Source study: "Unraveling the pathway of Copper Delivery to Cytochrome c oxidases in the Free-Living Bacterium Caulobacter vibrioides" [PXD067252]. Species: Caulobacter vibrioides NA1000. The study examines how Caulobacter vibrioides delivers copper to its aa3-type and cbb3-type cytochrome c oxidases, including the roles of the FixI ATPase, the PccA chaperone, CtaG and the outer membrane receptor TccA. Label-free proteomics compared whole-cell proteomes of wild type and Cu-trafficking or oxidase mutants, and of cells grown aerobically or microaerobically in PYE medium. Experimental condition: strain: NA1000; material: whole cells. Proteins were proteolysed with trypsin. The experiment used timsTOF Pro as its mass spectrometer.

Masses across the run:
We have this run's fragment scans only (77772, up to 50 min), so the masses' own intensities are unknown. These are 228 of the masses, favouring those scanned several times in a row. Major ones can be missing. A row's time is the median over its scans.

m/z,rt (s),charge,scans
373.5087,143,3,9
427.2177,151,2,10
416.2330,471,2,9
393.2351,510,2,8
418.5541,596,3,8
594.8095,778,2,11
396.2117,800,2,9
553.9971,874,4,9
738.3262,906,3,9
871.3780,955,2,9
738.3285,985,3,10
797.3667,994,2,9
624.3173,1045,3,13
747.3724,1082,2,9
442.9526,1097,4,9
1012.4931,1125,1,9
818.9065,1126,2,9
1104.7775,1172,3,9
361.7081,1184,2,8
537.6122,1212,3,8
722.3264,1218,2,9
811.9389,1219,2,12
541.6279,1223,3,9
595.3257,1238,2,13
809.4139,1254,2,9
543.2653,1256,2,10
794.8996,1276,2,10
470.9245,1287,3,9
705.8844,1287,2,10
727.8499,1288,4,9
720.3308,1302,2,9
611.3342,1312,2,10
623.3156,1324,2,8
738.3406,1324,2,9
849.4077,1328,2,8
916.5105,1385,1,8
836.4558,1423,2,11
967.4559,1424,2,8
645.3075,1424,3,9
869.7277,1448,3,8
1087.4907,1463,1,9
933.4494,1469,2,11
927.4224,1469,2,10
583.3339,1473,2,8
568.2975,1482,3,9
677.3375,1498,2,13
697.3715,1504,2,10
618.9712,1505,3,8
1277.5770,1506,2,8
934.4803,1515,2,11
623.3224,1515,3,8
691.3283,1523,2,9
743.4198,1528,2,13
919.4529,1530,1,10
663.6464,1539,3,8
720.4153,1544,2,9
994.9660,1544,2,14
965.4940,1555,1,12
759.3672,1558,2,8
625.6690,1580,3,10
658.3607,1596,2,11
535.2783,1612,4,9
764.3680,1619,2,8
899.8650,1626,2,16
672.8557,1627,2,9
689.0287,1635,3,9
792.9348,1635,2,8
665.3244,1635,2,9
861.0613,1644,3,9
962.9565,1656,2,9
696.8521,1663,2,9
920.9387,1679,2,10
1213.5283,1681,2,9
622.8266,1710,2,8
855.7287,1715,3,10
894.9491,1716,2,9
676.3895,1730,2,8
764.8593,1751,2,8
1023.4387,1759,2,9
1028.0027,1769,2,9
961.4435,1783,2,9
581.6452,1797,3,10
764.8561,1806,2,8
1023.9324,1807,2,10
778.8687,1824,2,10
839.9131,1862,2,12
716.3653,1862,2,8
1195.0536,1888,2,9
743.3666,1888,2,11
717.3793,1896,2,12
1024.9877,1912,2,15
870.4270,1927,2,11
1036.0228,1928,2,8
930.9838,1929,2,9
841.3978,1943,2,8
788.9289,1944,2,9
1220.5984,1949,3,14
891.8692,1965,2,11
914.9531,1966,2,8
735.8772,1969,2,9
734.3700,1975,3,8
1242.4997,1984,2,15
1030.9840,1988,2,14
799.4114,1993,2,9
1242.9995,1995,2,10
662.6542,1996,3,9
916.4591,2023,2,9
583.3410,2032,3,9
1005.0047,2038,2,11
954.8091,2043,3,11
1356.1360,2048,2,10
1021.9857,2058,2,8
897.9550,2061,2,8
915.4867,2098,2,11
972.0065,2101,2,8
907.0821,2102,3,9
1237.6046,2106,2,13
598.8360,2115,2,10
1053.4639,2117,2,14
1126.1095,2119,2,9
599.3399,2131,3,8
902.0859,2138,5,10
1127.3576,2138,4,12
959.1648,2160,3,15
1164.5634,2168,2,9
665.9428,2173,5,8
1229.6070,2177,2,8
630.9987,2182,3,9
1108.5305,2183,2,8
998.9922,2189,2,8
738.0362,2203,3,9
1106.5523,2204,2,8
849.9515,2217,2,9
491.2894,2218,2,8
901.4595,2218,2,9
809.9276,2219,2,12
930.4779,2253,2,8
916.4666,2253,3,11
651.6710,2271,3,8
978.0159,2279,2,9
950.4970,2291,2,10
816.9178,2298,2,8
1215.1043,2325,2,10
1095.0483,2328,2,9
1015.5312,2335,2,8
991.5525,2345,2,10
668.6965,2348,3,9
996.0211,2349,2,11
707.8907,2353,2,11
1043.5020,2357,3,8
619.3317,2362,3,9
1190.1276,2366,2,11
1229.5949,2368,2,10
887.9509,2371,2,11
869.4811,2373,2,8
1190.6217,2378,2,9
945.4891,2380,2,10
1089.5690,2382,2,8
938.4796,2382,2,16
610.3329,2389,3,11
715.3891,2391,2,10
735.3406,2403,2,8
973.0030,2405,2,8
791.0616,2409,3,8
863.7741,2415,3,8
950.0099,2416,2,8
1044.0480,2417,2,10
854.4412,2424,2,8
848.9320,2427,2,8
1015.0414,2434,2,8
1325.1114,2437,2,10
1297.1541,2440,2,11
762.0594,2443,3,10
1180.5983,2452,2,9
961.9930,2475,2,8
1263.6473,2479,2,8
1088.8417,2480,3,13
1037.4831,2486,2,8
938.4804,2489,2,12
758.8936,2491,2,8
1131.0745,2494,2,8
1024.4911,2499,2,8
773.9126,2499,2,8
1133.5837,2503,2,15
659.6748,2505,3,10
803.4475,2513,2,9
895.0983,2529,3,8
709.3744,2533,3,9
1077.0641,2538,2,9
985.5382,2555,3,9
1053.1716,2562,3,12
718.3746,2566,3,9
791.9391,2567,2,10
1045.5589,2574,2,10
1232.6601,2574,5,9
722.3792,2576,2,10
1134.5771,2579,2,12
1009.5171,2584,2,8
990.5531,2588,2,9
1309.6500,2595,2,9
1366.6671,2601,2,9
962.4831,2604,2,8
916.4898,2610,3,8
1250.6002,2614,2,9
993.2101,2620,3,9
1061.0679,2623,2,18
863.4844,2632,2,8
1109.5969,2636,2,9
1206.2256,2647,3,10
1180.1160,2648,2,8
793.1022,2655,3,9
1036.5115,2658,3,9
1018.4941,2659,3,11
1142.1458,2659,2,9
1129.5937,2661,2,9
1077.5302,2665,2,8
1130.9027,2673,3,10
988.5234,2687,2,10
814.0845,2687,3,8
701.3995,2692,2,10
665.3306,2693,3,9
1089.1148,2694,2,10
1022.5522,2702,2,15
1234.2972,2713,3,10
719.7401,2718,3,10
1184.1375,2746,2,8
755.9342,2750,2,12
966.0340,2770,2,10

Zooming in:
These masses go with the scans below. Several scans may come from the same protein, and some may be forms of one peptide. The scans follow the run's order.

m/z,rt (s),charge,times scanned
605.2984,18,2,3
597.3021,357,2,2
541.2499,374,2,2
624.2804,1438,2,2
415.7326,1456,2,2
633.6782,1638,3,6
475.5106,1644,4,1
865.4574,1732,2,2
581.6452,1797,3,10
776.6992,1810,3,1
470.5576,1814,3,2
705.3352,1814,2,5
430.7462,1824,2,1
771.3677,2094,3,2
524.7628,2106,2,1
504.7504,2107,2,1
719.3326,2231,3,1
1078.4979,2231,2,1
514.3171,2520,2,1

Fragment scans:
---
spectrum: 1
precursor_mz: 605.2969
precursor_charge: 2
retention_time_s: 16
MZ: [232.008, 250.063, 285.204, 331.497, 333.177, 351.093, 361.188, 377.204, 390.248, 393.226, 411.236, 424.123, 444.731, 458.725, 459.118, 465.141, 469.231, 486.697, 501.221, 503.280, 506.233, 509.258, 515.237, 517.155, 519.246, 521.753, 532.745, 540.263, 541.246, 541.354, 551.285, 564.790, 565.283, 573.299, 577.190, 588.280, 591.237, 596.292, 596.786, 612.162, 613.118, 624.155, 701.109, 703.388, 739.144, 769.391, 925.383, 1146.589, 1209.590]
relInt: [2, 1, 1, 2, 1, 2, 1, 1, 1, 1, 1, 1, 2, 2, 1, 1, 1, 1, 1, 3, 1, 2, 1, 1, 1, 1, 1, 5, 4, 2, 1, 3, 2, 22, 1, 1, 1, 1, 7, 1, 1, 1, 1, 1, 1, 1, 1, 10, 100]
Best candidate: KRGENTM(ox)TEK
Reliability: 0.90
Assignments:
b_2: 285.204
y_3: 377.204
b_8-18^2: 458.725
y_4-18: 506.233
y_9-17^2: 532.745
y_9^2: 541.246
precursor-64^2: 573.299
precursor-18^2: 596.292
precursor-17^2: 596.786
b_7-64: 769.391
y_8: 925.383
precursor: 1209.590

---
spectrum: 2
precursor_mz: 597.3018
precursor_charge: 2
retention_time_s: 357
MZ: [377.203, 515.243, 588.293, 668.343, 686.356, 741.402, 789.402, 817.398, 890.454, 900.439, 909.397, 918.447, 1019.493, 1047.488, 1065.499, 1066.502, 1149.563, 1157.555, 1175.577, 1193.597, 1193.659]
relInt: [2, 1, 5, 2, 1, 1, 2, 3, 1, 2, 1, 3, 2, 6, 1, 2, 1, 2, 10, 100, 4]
Best candidate: KRGENTMTEK
Reliability: 0.99
Assignments:
y_3: 377.203
b_9-18^2: 515.243
precursor-18^2: 588.293
b_6-18: 668.343
b_6: 686.356
a_7: 789.402
b_7: 817.398
a_8: 890.454
b_8-18: 900.439
y_8: 909.397
b_8: 918.447
a_9: 1019.493
b_9: 1047.488
y_9: 1065.499
precursor: 1193.597

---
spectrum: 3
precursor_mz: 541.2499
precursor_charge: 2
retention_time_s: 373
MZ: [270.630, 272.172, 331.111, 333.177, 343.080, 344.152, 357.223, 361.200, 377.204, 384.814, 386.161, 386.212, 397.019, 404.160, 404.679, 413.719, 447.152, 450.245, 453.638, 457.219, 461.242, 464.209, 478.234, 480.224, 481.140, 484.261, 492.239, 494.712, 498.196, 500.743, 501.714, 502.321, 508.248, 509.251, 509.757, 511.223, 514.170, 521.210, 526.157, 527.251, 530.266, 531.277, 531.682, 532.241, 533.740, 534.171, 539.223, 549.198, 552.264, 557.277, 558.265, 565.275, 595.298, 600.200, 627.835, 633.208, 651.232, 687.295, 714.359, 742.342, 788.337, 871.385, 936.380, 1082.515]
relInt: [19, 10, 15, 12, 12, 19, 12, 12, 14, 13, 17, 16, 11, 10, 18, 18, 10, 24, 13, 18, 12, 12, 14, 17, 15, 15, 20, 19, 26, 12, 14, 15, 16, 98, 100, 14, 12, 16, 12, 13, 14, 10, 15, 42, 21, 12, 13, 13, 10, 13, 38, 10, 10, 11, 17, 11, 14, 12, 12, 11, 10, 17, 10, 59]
Best candidate: RGENTM(ox)TEK
Reliability: 0.90
Assignments:
b_5-18^2: 270.630
b_6-18^2: 344.152
y_3: 377.204
b_4: 457.219
precursor-64^2: 509.251
precursor-64^2 13C: 509.757
a_5: 530.266
precursor-18^2: 532.241
b_5: 558.265
b_6-18: 687.295
b_7-18: 788.337
b_8-64: 871.385

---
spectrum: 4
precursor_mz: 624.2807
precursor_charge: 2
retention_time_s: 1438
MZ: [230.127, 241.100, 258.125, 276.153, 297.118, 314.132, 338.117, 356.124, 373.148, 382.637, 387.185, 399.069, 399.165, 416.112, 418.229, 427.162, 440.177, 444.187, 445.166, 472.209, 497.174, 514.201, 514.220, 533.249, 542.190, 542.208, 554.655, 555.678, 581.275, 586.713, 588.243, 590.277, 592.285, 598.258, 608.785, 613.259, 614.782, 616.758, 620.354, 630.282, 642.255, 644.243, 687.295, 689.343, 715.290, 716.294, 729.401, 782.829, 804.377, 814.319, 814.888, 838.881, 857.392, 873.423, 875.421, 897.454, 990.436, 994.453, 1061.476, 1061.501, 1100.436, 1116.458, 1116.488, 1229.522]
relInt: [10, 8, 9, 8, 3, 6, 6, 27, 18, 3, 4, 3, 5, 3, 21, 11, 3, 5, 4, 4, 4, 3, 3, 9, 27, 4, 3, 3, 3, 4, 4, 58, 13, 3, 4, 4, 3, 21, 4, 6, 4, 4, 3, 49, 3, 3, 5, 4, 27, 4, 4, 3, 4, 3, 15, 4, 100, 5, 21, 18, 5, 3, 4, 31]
Best candidate: WADADVGDAAEK
Reliability: 0.99
Assignments:
a_2: 230.127
b_2: 258.125
y_2: 276.153
b_3: 373.148
y_4: 418.229
b_4: 444.187
y_5: 533.249
y_6: 590.277
y_7: 689.343
y_8: 804.377
y_9-18: 857.392
y_9: 875.421
y_10: 990.436
y_11: 1061.476

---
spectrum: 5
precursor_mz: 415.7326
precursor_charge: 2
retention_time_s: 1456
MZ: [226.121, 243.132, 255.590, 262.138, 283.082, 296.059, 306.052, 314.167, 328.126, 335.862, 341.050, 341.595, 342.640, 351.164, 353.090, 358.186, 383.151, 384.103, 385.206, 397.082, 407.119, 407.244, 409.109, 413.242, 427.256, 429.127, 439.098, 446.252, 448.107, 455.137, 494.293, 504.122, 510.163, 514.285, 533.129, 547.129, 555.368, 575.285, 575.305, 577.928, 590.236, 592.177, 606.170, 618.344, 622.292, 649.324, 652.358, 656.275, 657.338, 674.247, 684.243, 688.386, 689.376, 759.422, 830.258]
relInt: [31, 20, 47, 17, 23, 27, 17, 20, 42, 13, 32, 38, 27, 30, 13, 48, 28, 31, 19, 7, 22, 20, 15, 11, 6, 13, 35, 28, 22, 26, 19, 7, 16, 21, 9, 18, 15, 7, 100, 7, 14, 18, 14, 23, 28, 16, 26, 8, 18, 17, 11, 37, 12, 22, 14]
Best candidate: AALEALDK
Reliability: 0.99
Assignments:
y_2: 262.138
b_4: 385.206
y_4: 446.252
y_5: 575.305
y_6: 688.386
y_7: 759.422

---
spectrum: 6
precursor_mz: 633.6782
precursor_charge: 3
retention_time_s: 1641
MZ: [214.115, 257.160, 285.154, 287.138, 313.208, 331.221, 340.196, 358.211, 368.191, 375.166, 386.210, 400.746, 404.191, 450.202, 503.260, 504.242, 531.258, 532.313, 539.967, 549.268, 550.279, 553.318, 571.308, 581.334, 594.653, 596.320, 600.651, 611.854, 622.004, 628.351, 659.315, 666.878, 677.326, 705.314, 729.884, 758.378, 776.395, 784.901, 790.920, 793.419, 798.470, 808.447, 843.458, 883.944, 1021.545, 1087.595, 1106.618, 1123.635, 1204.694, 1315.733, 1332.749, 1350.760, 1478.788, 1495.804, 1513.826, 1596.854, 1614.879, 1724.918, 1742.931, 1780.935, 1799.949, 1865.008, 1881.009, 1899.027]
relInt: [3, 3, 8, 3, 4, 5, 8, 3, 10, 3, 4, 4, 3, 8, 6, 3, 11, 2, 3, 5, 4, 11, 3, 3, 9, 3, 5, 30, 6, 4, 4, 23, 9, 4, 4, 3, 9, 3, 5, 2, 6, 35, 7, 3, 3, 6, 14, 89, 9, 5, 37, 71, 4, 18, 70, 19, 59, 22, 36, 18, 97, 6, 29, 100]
Best candidate: VGGATYQVPVEVRPDRR
Reliability: 0.99
Assignments:
a_4: 257.160
b_4: 285.154
y_2-18: 313.208
y_2: 331.221
b_5-18: 368.191
b_6-18: 531.258
b_6: 549.268
y_9-18^2: 553.318
y_10^2: 611.854
b_7-18: 659.315
y_11-18^2: 666.878
b_7: 677.326
b_8-18: 758.378
b_8: 776.395
b_15^2: 784.901
y_6: 798.470
y_14^2: 843.458
y_9-17: 1106.618
y_9: 1123.635
y_10-18: 1204.694
y_11-18: 1332.749
y_11: 1350.760
y_12-18: 1495.804
y_12: 1513.826
y_13-18: 1596.854
y_13: 1614.879
b_16: 1724.918
y_15: 1742.931
y_16: 1799.949
precursor: 1899.027

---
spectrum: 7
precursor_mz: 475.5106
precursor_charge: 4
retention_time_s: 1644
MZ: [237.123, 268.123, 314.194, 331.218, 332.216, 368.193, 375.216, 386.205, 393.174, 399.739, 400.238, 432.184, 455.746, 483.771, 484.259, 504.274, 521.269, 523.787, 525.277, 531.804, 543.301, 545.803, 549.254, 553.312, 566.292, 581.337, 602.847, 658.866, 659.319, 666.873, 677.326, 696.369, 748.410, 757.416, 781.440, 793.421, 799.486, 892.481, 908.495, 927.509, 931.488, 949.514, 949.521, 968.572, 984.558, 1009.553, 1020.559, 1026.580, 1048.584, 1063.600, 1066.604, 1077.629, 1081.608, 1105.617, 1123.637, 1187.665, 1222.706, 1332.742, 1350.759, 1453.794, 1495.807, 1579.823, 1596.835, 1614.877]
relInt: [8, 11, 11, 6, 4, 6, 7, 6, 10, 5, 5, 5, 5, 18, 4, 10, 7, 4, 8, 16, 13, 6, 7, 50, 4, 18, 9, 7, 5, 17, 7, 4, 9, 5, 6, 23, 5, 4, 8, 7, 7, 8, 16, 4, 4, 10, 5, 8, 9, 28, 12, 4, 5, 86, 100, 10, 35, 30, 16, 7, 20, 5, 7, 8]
Same neutral mass as scan 6, in a different charge state and at about the same time. Recurring here: scan 6's b_7, y_2, y_9, y_11 and y_13.
Best candidate: VGGATYQVPVEVRPDRR
Reliability: 0.99
Assignments:
y_2-17: 314.194
y_2: 331.218
b_5-18: 368.193
y_9^3: 375.216
b_5: 386.205
y_6^2: 399.739
y_7-17^2: 455.746
y_4: 543.301
y_9-18^2: 553.312
y_10-18^2: 602.847
b_7-18: 659.319
y_11-18^2: 666.873
b_7: 677.326
y_12-18^2: 748.410
y_12^2: 757.416
y_6-17: 781.440
y_7: 927.509
y_8-17: 1009.553
y_8: 1026.580
y_9-18: 1105.617
y_9: 1123.637
y_10: 1222.706
y_11-18: 1332.742
y_11: 1350.759
b_14: 1453.794
y_12-18: 1495.807
y_13: 1614.877

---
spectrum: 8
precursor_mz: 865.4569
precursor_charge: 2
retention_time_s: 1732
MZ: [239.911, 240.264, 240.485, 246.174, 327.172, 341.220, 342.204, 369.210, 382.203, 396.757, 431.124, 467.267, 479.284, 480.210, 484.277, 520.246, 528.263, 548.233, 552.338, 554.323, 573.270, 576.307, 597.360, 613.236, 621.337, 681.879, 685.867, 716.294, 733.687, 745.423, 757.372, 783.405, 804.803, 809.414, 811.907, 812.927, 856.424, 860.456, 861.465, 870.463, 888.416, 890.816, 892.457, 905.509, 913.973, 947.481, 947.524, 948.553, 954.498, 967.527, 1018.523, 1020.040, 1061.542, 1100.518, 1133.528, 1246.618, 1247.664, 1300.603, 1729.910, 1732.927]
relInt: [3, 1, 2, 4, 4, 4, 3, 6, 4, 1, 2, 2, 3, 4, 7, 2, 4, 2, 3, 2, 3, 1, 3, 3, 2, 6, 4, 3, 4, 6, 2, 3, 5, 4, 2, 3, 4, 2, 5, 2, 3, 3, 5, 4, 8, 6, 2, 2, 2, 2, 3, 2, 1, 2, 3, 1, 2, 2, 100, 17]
Best candidate: LAGELLDASN(deam)NRGTAVK
Reliability: 0.45
Assignments:
b_5: 484.277
b_6: 597.360
y_7: 745.423
b_16-18^2: 783.405
y_8: 860.456
b_9: 870.463
y_9: 947.481
y_10: 1018.523
y_12: 1246.618
precursor: 1729.910

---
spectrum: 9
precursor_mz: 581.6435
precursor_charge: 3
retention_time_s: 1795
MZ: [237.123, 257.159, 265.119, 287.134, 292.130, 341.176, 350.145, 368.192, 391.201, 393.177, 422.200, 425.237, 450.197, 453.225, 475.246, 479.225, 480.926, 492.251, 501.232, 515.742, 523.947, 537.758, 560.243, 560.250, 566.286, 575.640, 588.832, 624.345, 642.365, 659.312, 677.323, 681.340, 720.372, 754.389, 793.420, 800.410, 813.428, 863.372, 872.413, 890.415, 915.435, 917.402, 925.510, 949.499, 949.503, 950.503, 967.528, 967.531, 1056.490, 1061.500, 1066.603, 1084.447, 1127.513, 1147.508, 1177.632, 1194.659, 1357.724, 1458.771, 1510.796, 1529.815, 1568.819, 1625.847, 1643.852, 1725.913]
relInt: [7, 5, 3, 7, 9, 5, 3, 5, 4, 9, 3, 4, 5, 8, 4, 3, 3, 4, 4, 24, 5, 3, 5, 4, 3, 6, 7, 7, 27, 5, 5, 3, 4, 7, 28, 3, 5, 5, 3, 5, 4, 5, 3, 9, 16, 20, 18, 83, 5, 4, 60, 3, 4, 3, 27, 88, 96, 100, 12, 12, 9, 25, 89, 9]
Compared with scan 6, this peptide measures about 156.10 Da lighter. Recurring here: scan 6's b_7. Shifted by that mass: scan 6's b_16 to 1568.819 (b_15 here), y_6 to 642.365 (y_5 here), y_9 to 967.531 (y_8 here), y_11 to 1194.659 (y_10 here), y_12 to 1357.724 (y_11 here).
Best candidate: VGGATYQVPVEVRPDR
Reliability: 0.99
Assignments:
internal-TY-28: 237.123
internal-TY: 265.119
internal-GGAT: 287.134
internal-YQ: 292.130
b_5-18: 368.192
internal-YQV: 391.201
internal-TYQ: 393.177
internal-VPVE: 425.237
precursor-18^3: 575.640
y_10-18^2: 588.832
y_5: 642.365
b_7-18: 659.312
b_7: 677.323
y_6-17: 754.389
y_15-18^2: 813.428
y_8-17: 950.503
y_8: 967.531
y_9: 1066.603
y_10-17: 1177.632
y_10: 1194.659
y_11: 1357.724
y_12: 1458.771
y_13: 1529.815
b_15: 1568.819
y_15-18: 1625.847
y_15: 1643.852

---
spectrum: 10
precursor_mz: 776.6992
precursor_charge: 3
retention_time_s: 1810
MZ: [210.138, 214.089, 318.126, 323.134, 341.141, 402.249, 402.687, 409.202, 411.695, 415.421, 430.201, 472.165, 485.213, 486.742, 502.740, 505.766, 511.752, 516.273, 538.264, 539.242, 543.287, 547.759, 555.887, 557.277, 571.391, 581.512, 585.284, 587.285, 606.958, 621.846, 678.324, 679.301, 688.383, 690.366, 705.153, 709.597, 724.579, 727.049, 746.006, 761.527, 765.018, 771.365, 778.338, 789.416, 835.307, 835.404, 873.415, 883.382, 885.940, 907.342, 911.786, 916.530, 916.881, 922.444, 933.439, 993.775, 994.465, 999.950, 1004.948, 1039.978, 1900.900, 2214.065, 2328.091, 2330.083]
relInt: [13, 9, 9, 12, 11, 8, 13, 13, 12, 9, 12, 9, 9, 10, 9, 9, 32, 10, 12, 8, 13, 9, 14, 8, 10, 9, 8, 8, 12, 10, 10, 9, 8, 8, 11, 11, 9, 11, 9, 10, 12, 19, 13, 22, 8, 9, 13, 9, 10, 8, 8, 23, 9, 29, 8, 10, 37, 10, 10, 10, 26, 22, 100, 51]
Best candidate: DPQSGVGGM(ox)NHFLLPDSGDGRR
Reliability: 0.90
Assignments:
b_3-18: 323.134
b_3: 341.141
y_8^2: 430.201
y_9^2: 486.742
y_10^2: 543.287
y_15-18^2: 835.404
y_17^2: 922.444
y_19^2: 994.465
y_18: 1900.900

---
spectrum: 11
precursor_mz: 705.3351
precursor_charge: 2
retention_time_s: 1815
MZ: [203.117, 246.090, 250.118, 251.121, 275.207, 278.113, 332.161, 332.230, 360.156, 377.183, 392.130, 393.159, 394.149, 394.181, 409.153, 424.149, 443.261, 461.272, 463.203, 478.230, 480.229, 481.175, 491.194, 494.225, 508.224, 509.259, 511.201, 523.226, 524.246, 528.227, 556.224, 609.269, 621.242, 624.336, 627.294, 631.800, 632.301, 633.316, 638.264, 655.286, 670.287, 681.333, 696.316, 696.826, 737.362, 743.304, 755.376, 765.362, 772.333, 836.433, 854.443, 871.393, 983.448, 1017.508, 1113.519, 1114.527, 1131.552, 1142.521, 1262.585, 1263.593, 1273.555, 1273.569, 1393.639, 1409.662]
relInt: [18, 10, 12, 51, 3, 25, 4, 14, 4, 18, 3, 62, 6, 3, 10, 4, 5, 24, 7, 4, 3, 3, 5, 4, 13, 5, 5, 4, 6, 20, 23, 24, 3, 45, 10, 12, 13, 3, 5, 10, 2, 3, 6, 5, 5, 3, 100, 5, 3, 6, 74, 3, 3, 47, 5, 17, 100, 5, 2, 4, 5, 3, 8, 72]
Best candidate: FMNYVMYEGKK
Reliability: 0.99
Assignments:
internal-MN: 246.090
internal-NY-28: 250.118
a_2: 251.121
y_2: 275.207
internal-NY: 278.113
y_3: 332.230
internal-NYV: 377.183
b_3: 393.159
internal-YVM: 394.181
internal-MNY: 409.153
y_4-18: 443.261
y_4: 461.272
internal-YEGK: 478.230
internal-MYEG: 481.175
internal-MNYV: 508.224
y_8^2: 509.259
internal-VMYE: 523.226
a_4: 528.227
b_4: 556.224
y_5: 624.336
a_5: 627.294
y_10^2: 631.800
y_10^2 13C: 632.301
b_5-17: 638.264
b_5: 655.286
precursor-17^2: 696.826
y_6-18: 737.362
y_6: 755.376
y_7-18: 836.433
y_7: 854.443
y_8: 1017.508
y_9-17: 1114.527
y_9: 1131.552
y_10: 1262.585
y_10 13C: 1263.593
precursor: 1409.662

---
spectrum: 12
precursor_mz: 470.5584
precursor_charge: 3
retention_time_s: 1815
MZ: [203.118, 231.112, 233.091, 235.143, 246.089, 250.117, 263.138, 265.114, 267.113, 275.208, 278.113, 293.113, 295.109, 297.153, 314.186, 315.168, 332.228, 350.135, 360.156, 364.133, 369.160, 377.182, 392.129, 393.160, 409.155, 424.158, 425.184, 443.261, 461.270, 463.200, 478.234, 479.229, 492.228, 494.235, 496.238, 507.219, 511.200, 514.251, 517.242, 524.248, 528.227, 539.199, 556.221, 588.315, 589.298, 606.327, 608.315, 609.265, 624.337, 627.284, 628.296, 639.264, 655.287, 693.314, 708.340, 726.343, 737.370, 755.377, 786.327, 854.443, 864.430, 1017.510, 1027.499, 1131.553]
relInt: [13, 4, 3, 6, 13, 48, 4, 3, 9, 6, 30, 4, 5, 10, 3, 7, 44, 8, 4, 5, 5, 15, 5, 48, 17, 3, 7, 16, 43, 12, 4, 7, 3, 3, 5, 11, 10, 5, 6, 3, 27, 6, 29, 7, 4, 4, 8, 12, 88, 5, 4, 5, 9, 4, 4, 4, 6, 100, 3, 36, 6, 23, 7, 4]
Same neutral mass as scan 11, in a different charge state and at about the same time. Shared peaks include scan 11's y_2, y_3, y_4, y_5, y_6, y_7, y_8 and y_9.
Best candidate: FMNYVMYEGKK
Reliability: 0.99
Assignments:
internal-YV-28: 235.143
internal-MN: 246.089
internal-NY-28: 250.117
internal-YV: 263.138
y_2: 275.208
internal-NY: 278.113
internal-YE: 293.113
internal-MY: 295.109
internal-EGK: 315.168
y_3: 332.228
internal-YEG: 350.135
internal-NYV: 377.182
b_3: 393.160
internal-MNY: 409.155
y_4-18: 443.261
y_4: 461.270
a_4: 528.227
b_4-17: 539.199
b_4: 556.221
y_5-18: 606.327
y_5: 624.337
b_5: 655.287
y_6-18: 737.370
y_6: 755.377
b_6: 786.327
y_7: 854.443
y_8: 1017.510
y_9: 1131.553

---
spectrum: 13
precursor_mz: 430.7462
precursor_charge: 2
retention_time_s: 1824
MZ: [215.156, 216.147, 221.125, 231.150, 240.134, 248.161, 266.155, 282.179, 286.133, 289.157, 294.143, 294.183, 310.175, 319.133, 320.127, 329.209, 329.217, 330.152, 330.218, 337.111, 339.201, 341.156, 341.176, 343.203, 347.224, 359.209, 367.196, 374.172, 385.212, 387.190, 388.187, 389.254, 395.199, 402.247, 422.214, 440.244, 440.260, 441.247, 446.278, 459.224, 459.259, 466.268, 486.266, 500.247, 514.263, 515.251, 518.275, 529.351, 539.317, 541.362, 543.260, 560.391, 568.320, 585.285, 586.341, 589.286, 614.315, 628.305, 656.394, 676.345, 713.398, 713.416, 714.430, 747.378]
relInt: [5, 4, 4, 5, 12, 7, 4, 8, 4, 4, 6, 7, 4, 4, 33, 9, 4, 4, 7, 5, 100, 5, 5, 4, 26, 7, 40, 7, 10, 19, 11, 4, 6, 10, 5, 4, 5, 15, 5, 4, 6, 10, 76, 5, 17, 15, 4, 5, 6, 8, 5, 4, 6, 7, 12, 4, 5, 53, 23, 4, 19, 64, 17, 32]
Best candidate: FGD(-h2o)LVVTK
Reliability: 0.35
Also possible: FGDLVVT(-h2o)K, 0.15
Localization is not certain.
Assignments for the first candidate:
y_2: 248.161
y_3-18: 329.217
y_3: 347.224
a_5: 486.266
b_5: 514.263
y_5-18: 541.362
y_6: 656.394
y_7: 713.416

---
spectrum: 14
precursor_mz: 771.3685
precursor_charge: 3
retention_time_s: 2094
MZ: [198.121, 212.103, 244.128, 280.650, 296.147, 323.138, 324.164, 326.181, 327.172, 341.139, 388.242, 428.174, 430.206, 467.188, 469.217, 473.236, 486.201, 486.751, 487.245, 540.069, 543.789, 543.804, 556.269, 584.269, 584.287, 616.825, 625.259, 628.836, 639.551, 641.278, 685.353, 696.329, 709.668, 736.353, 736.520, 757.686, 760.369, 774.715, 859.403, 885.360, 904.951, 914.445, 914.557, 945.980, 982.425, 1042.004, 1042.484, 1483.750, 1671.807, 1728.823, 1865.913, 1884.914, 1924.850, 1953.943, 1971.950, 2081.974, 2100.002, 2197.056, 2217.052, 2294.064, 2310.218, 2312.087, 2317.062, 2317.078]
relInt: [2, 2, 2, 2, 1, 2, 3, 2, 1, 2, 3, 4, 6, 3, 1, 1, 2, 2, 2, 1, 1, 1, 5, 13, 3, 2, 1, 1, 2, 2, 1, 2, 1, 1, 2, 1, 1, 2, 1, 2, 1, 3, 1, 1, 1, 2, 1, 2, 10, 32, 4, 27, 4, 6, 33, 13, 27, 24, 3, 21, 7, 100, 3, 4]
Against scan 10, the neutral mass is about 15.99 Da lighter. Shared peaks include scan 10's y_8^2 and y_9^2. Shifted by that mass, divided by the ion's charge: scan 10's y_17^2 to 914.445, y_18 to 1884.914.
Best candidate: DPQSGVGGMNHFLLPDSGDGRR
Reliability: 0.99
Assignments:
internal-SGV: 244.128
y_5^2: 280.650
b_3-18: 323.138
y_6^2: 324.164
y_3: 388.242
b_4: 428.174
y_8^2: 430.206
b_5-18: 467.188
y_9^2: 486.751
a_6: 556.269
b_6: 584.269
y_11^2: 616.825
y_12^2: 685.353
y_8: 859.403
y_17^2: 914.445
b_20-18^2: 982.425
y_20-17^2: 1042.004
y_13: 1483.750
y_15: 1671.807
y_16: 1728.823
y_18: 1884.914
b_19: 1924.850
y_19-18: 1953.943
y_19: 1971.950
y_20-18: 2081.974
y_20: 2100.002
y_21: 2197.056
precursor: 2312.087

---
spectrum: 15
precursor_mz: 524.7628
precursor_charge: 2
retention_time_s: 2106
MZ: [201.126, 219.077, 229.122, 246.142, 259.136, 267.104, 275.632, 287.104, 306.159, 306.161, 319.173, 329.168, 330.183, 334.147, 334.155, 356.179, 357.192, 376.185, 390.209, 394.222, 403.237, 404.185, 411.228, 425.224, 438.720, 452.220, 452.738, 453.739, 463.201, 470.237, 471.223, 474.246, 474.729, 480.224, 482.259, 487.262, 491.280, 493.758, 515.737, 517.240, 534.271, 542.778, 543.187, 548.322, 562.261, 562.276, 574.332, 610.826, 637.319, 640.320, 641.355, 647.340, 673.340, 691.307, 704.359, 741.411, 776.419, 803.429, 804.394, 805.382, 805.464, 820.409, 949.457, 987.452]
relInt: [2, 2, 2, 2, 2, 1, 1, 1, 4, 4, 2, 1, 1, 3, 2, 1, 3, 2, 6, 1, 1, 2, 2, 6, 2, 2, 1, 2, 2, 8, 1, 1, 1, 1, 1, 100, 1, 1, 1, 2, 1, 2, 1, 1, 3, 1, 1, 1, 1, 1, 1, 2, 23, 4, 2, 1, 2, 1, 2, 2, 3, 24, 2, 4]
Best candidate: VEFWPASGR
Reliability: 0.99
Assignments:
a_2: 201.126
b_2: 229.122
internal-FW-28: 306.159
y_3: 319.173
internal-FW: 334.155
b_3: 376.185
y_4: 390.209
internal-EFW: 463.201
y_5-17: 470.237
y_5: 487.262
a_4: 534.271
b_4: 562.261
y_6: 673.340
y_7: 820.409
y_8: 949.457

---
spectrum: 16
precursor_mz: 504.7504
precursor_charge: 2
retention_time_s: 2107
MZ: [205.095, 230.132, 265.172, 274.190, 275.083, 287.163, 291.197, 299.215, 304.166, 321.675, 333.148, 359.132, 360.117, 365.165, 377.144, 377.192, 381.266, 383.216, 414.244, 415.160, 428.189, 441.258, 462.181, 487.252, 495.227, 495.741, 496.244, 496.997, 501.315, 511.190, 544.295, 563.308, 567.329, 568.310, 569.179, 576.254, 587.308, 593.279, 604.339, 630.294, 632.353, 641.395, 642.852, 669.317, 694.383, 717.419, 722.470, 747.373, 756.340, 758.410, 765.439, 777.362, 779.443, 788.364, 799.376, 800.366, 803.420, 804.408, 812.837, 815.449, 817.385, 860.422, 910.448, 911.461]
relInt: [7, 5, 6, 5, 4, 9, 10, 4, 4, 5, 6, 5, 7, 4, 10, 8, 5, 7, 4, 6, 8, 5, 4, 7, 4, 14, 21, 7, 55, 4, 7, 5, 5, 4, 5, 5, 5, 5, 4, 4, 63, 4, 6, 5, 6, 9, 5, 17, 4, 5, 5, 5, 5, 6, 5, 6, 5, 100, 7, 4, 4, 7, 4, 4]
Best candidate: GFGDMGLGVR
Reliability: 0.99
Assignments:
b_2: 205.095
y_2: 274.190
b_4-18: 359.132
b_4: 377.144
precursor-18^2: 495.741
precursor-17^2: 496.244
y_5: 501.315
y_6: 632.353
y_7: 747.373
y_8: 804.408

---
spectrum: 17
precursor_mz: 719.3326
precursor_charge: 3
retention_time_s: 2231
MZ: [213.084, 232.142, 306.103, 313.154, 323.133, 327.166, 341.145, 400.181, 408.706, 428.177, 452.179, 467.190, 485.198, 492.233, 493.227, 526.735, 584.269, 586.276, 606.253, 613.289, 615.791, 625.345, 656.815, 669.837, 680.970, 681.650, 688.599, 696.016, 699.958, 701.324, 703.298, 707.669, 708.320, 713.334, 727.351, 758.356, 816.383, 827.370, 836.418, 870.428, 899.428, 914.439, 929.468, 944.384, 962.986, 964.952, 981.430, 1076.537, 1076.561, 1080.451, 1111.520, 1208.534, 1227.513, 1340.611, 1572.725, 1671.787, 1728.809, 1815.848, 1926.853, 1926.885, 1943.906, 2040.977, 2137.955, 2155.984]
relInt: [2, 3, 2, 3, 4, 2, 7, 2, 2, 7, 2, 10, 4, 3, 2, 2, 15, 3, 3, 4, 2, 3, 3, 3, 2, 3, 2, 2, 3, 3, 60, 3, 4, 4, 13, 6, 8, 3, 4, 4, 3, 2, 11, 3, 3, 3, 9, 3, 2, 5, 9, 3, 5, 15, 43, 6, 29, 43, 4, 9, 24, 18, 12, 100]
Relative to scan 14, this peptide measures about 156.11 Da lighter. The peaks in common include scan 14's b_4 and b_6. Moved by the same mass: that scan's y_8 to 703.298 (y_7 here), y_16 to 1572.725 (y_15 here), y_18 to 1728.809 (y_17 here), y_19 to 1815.848 (y_18 here), y_20 to 1943.906 (y_19 here).
Best candidate: DPQSGVGGMNHFLLPDSGDGR
Reliability: 0.99
Assignments:
b_2: 213.084
y_2: 232.142
a_3: 313.154
b_3-18: 323.133
b_3: 341.145
y_8-17^2: 400.181
b_4: 428.177
b_5-18: 467.190
b_5: 485.198
b_6: 584.269
y_6: 606.253
y_7: 703.298
precursor-18^3: 713.334
b_14^2: 727.351
y_14^2: 758.356
y_8: 816.383
y_18-18^2: 899.428
y_9: 929.468
y_10: 1076.537
b_11: 1080.451
b_12: 1227.513
b_13: 1340.611
y_15: 1572.725
y_16: 1671.787
y_17: 1728.809
y_18: 1815.848
y_19-17: 1926.885
y_19: 1943.906
y_20: 2040.977
precursor: 2155.984

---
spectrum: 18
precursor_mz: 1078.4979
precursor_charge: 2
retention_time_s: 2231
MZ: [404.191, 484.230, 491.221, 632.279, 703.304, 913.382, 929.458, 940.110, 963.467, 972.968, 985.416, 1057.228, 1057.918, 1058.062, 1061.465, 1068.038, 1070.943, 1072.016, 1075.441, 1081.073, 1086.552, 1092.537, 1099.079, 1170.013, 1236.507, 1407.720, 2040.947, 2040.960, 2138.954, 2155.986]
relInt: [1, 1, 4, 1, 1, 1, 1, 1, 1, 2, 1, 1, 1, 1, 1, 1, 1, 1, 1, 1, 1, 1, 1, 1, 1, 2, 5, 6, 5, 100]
The same neutral mass as scan 17, at another charge and at about the same time. Recurring here: that scan's y_7, y_9 and y_20.
Best candidate: DPQSGVGGMNHFLLPDSGDGR
Reliability: 0.90
Assignments:
y_4: 404.191
y_5: 491.221
y_7: 703.304
y_9: 929.458
y_19-18^2: 963.467
y_20: 2040.960
precursor: 2155.986

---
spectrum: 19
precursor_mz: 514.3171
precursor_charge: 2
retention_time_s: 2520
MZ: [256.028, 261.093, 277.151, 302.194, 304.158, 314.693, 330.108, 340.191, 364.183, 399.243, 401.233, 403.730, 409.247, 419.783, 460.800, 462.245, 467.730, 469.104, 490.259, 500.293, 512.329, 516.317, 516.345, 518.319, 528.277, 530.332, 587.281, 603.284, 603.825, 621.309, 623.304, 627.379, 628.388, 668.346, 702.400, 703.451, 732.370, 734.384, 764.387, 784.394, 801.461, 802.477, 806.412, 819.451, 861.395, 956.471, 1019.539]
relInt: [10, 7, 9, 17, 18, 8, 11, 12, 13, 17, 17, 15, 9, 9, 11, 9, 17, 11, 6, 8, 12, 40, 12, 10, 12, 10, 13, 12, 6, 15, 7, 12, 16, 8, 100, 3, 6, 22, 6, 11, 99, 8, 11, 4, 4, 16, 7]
Best candidate: LIVWLVER
Reliability: 0.98
Assignments:
y_2: 304.158
internal-IVW: 399.243
y_6^2: 401.233
b_4: 512.329
y_4: 516.317
y_5: 702.400
y_6: 801.461

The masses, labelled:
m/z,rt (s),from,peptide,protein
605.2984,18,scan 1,KRGENTM(ox)TEK,rpsG
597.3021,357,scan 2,KRGENTMTEK,rpsG
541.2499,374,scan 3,RGENTM(ox)TEK,rpsG
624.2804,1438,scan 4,WADADVGDAAEK,Glycosyltransferase (A0A0H3C787)
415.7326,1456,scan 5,AALEALDK,Glycosyltransferase (A0A0H3C787)
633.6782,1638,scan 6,VGGATYQVPVEVRPDRR,rpsG
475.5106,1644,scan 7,VGGATYQVPVEVRPDRR,rpsG
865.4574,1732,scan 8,LAGELLDASN(deam)NRGTAVK (only a guess),"rpsG, if the peptide is right"
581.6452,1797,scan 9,VGGATYQVPVEVRPDR,rpsG
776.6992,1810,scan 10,DPQSGVGGM(ox)NHFLLPDSGDGRR,cheD
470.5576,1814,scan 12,FMNYVMYEGKK,rpsG
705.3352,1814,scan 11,FMNYVMYEGKK,rpsG
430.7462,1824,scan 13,FGD(-h2o)LVVTK (only a guess),"rpsG, if the peptide is right"
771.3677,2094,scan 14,DPQSGVGGMNHFLLPDSGDGRR,cheD
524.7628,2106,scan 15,VEFWPASGR,cheD
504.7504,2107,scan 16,GFGDMGLGVR,Glycosyltransferase (A0A0H3C787)
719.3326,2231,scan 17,DPQSGVGGMNHFLLPDSGDGR,cheD
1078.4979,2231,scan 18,DPQSGVGGMNHFLLPDSGDGR,cheD
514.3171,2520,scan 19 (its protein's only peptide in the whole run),LIVWLVER,relE1 (rests on one peptide)

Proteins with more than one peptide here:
- Scans 1, 2, 3, 6, 7, 9, 11 and 12: 5 peptides of Small ribosomal subunit protein uS7 (rpsG, B8H415). These scans cover residues 26-36, 81-97 and 111-120 of its 157 residues. Scans 8 and 13 may belong here too.
- Scans 4, 5 and 16: 3 peptides of Glycosyltransferase (CCNA_01068, A0A0H3C787). These scans cover residues 29-36, 91-100 and 376-387 of its 429 residues.
- Scans 10, 14, 15, 17 and 18: 3 peptides of Probable chemoreceptor glutamine deamidase CheD (cheD, B8GZ98). These scans cover residues 46-67 and 145-153 of its 187 residues.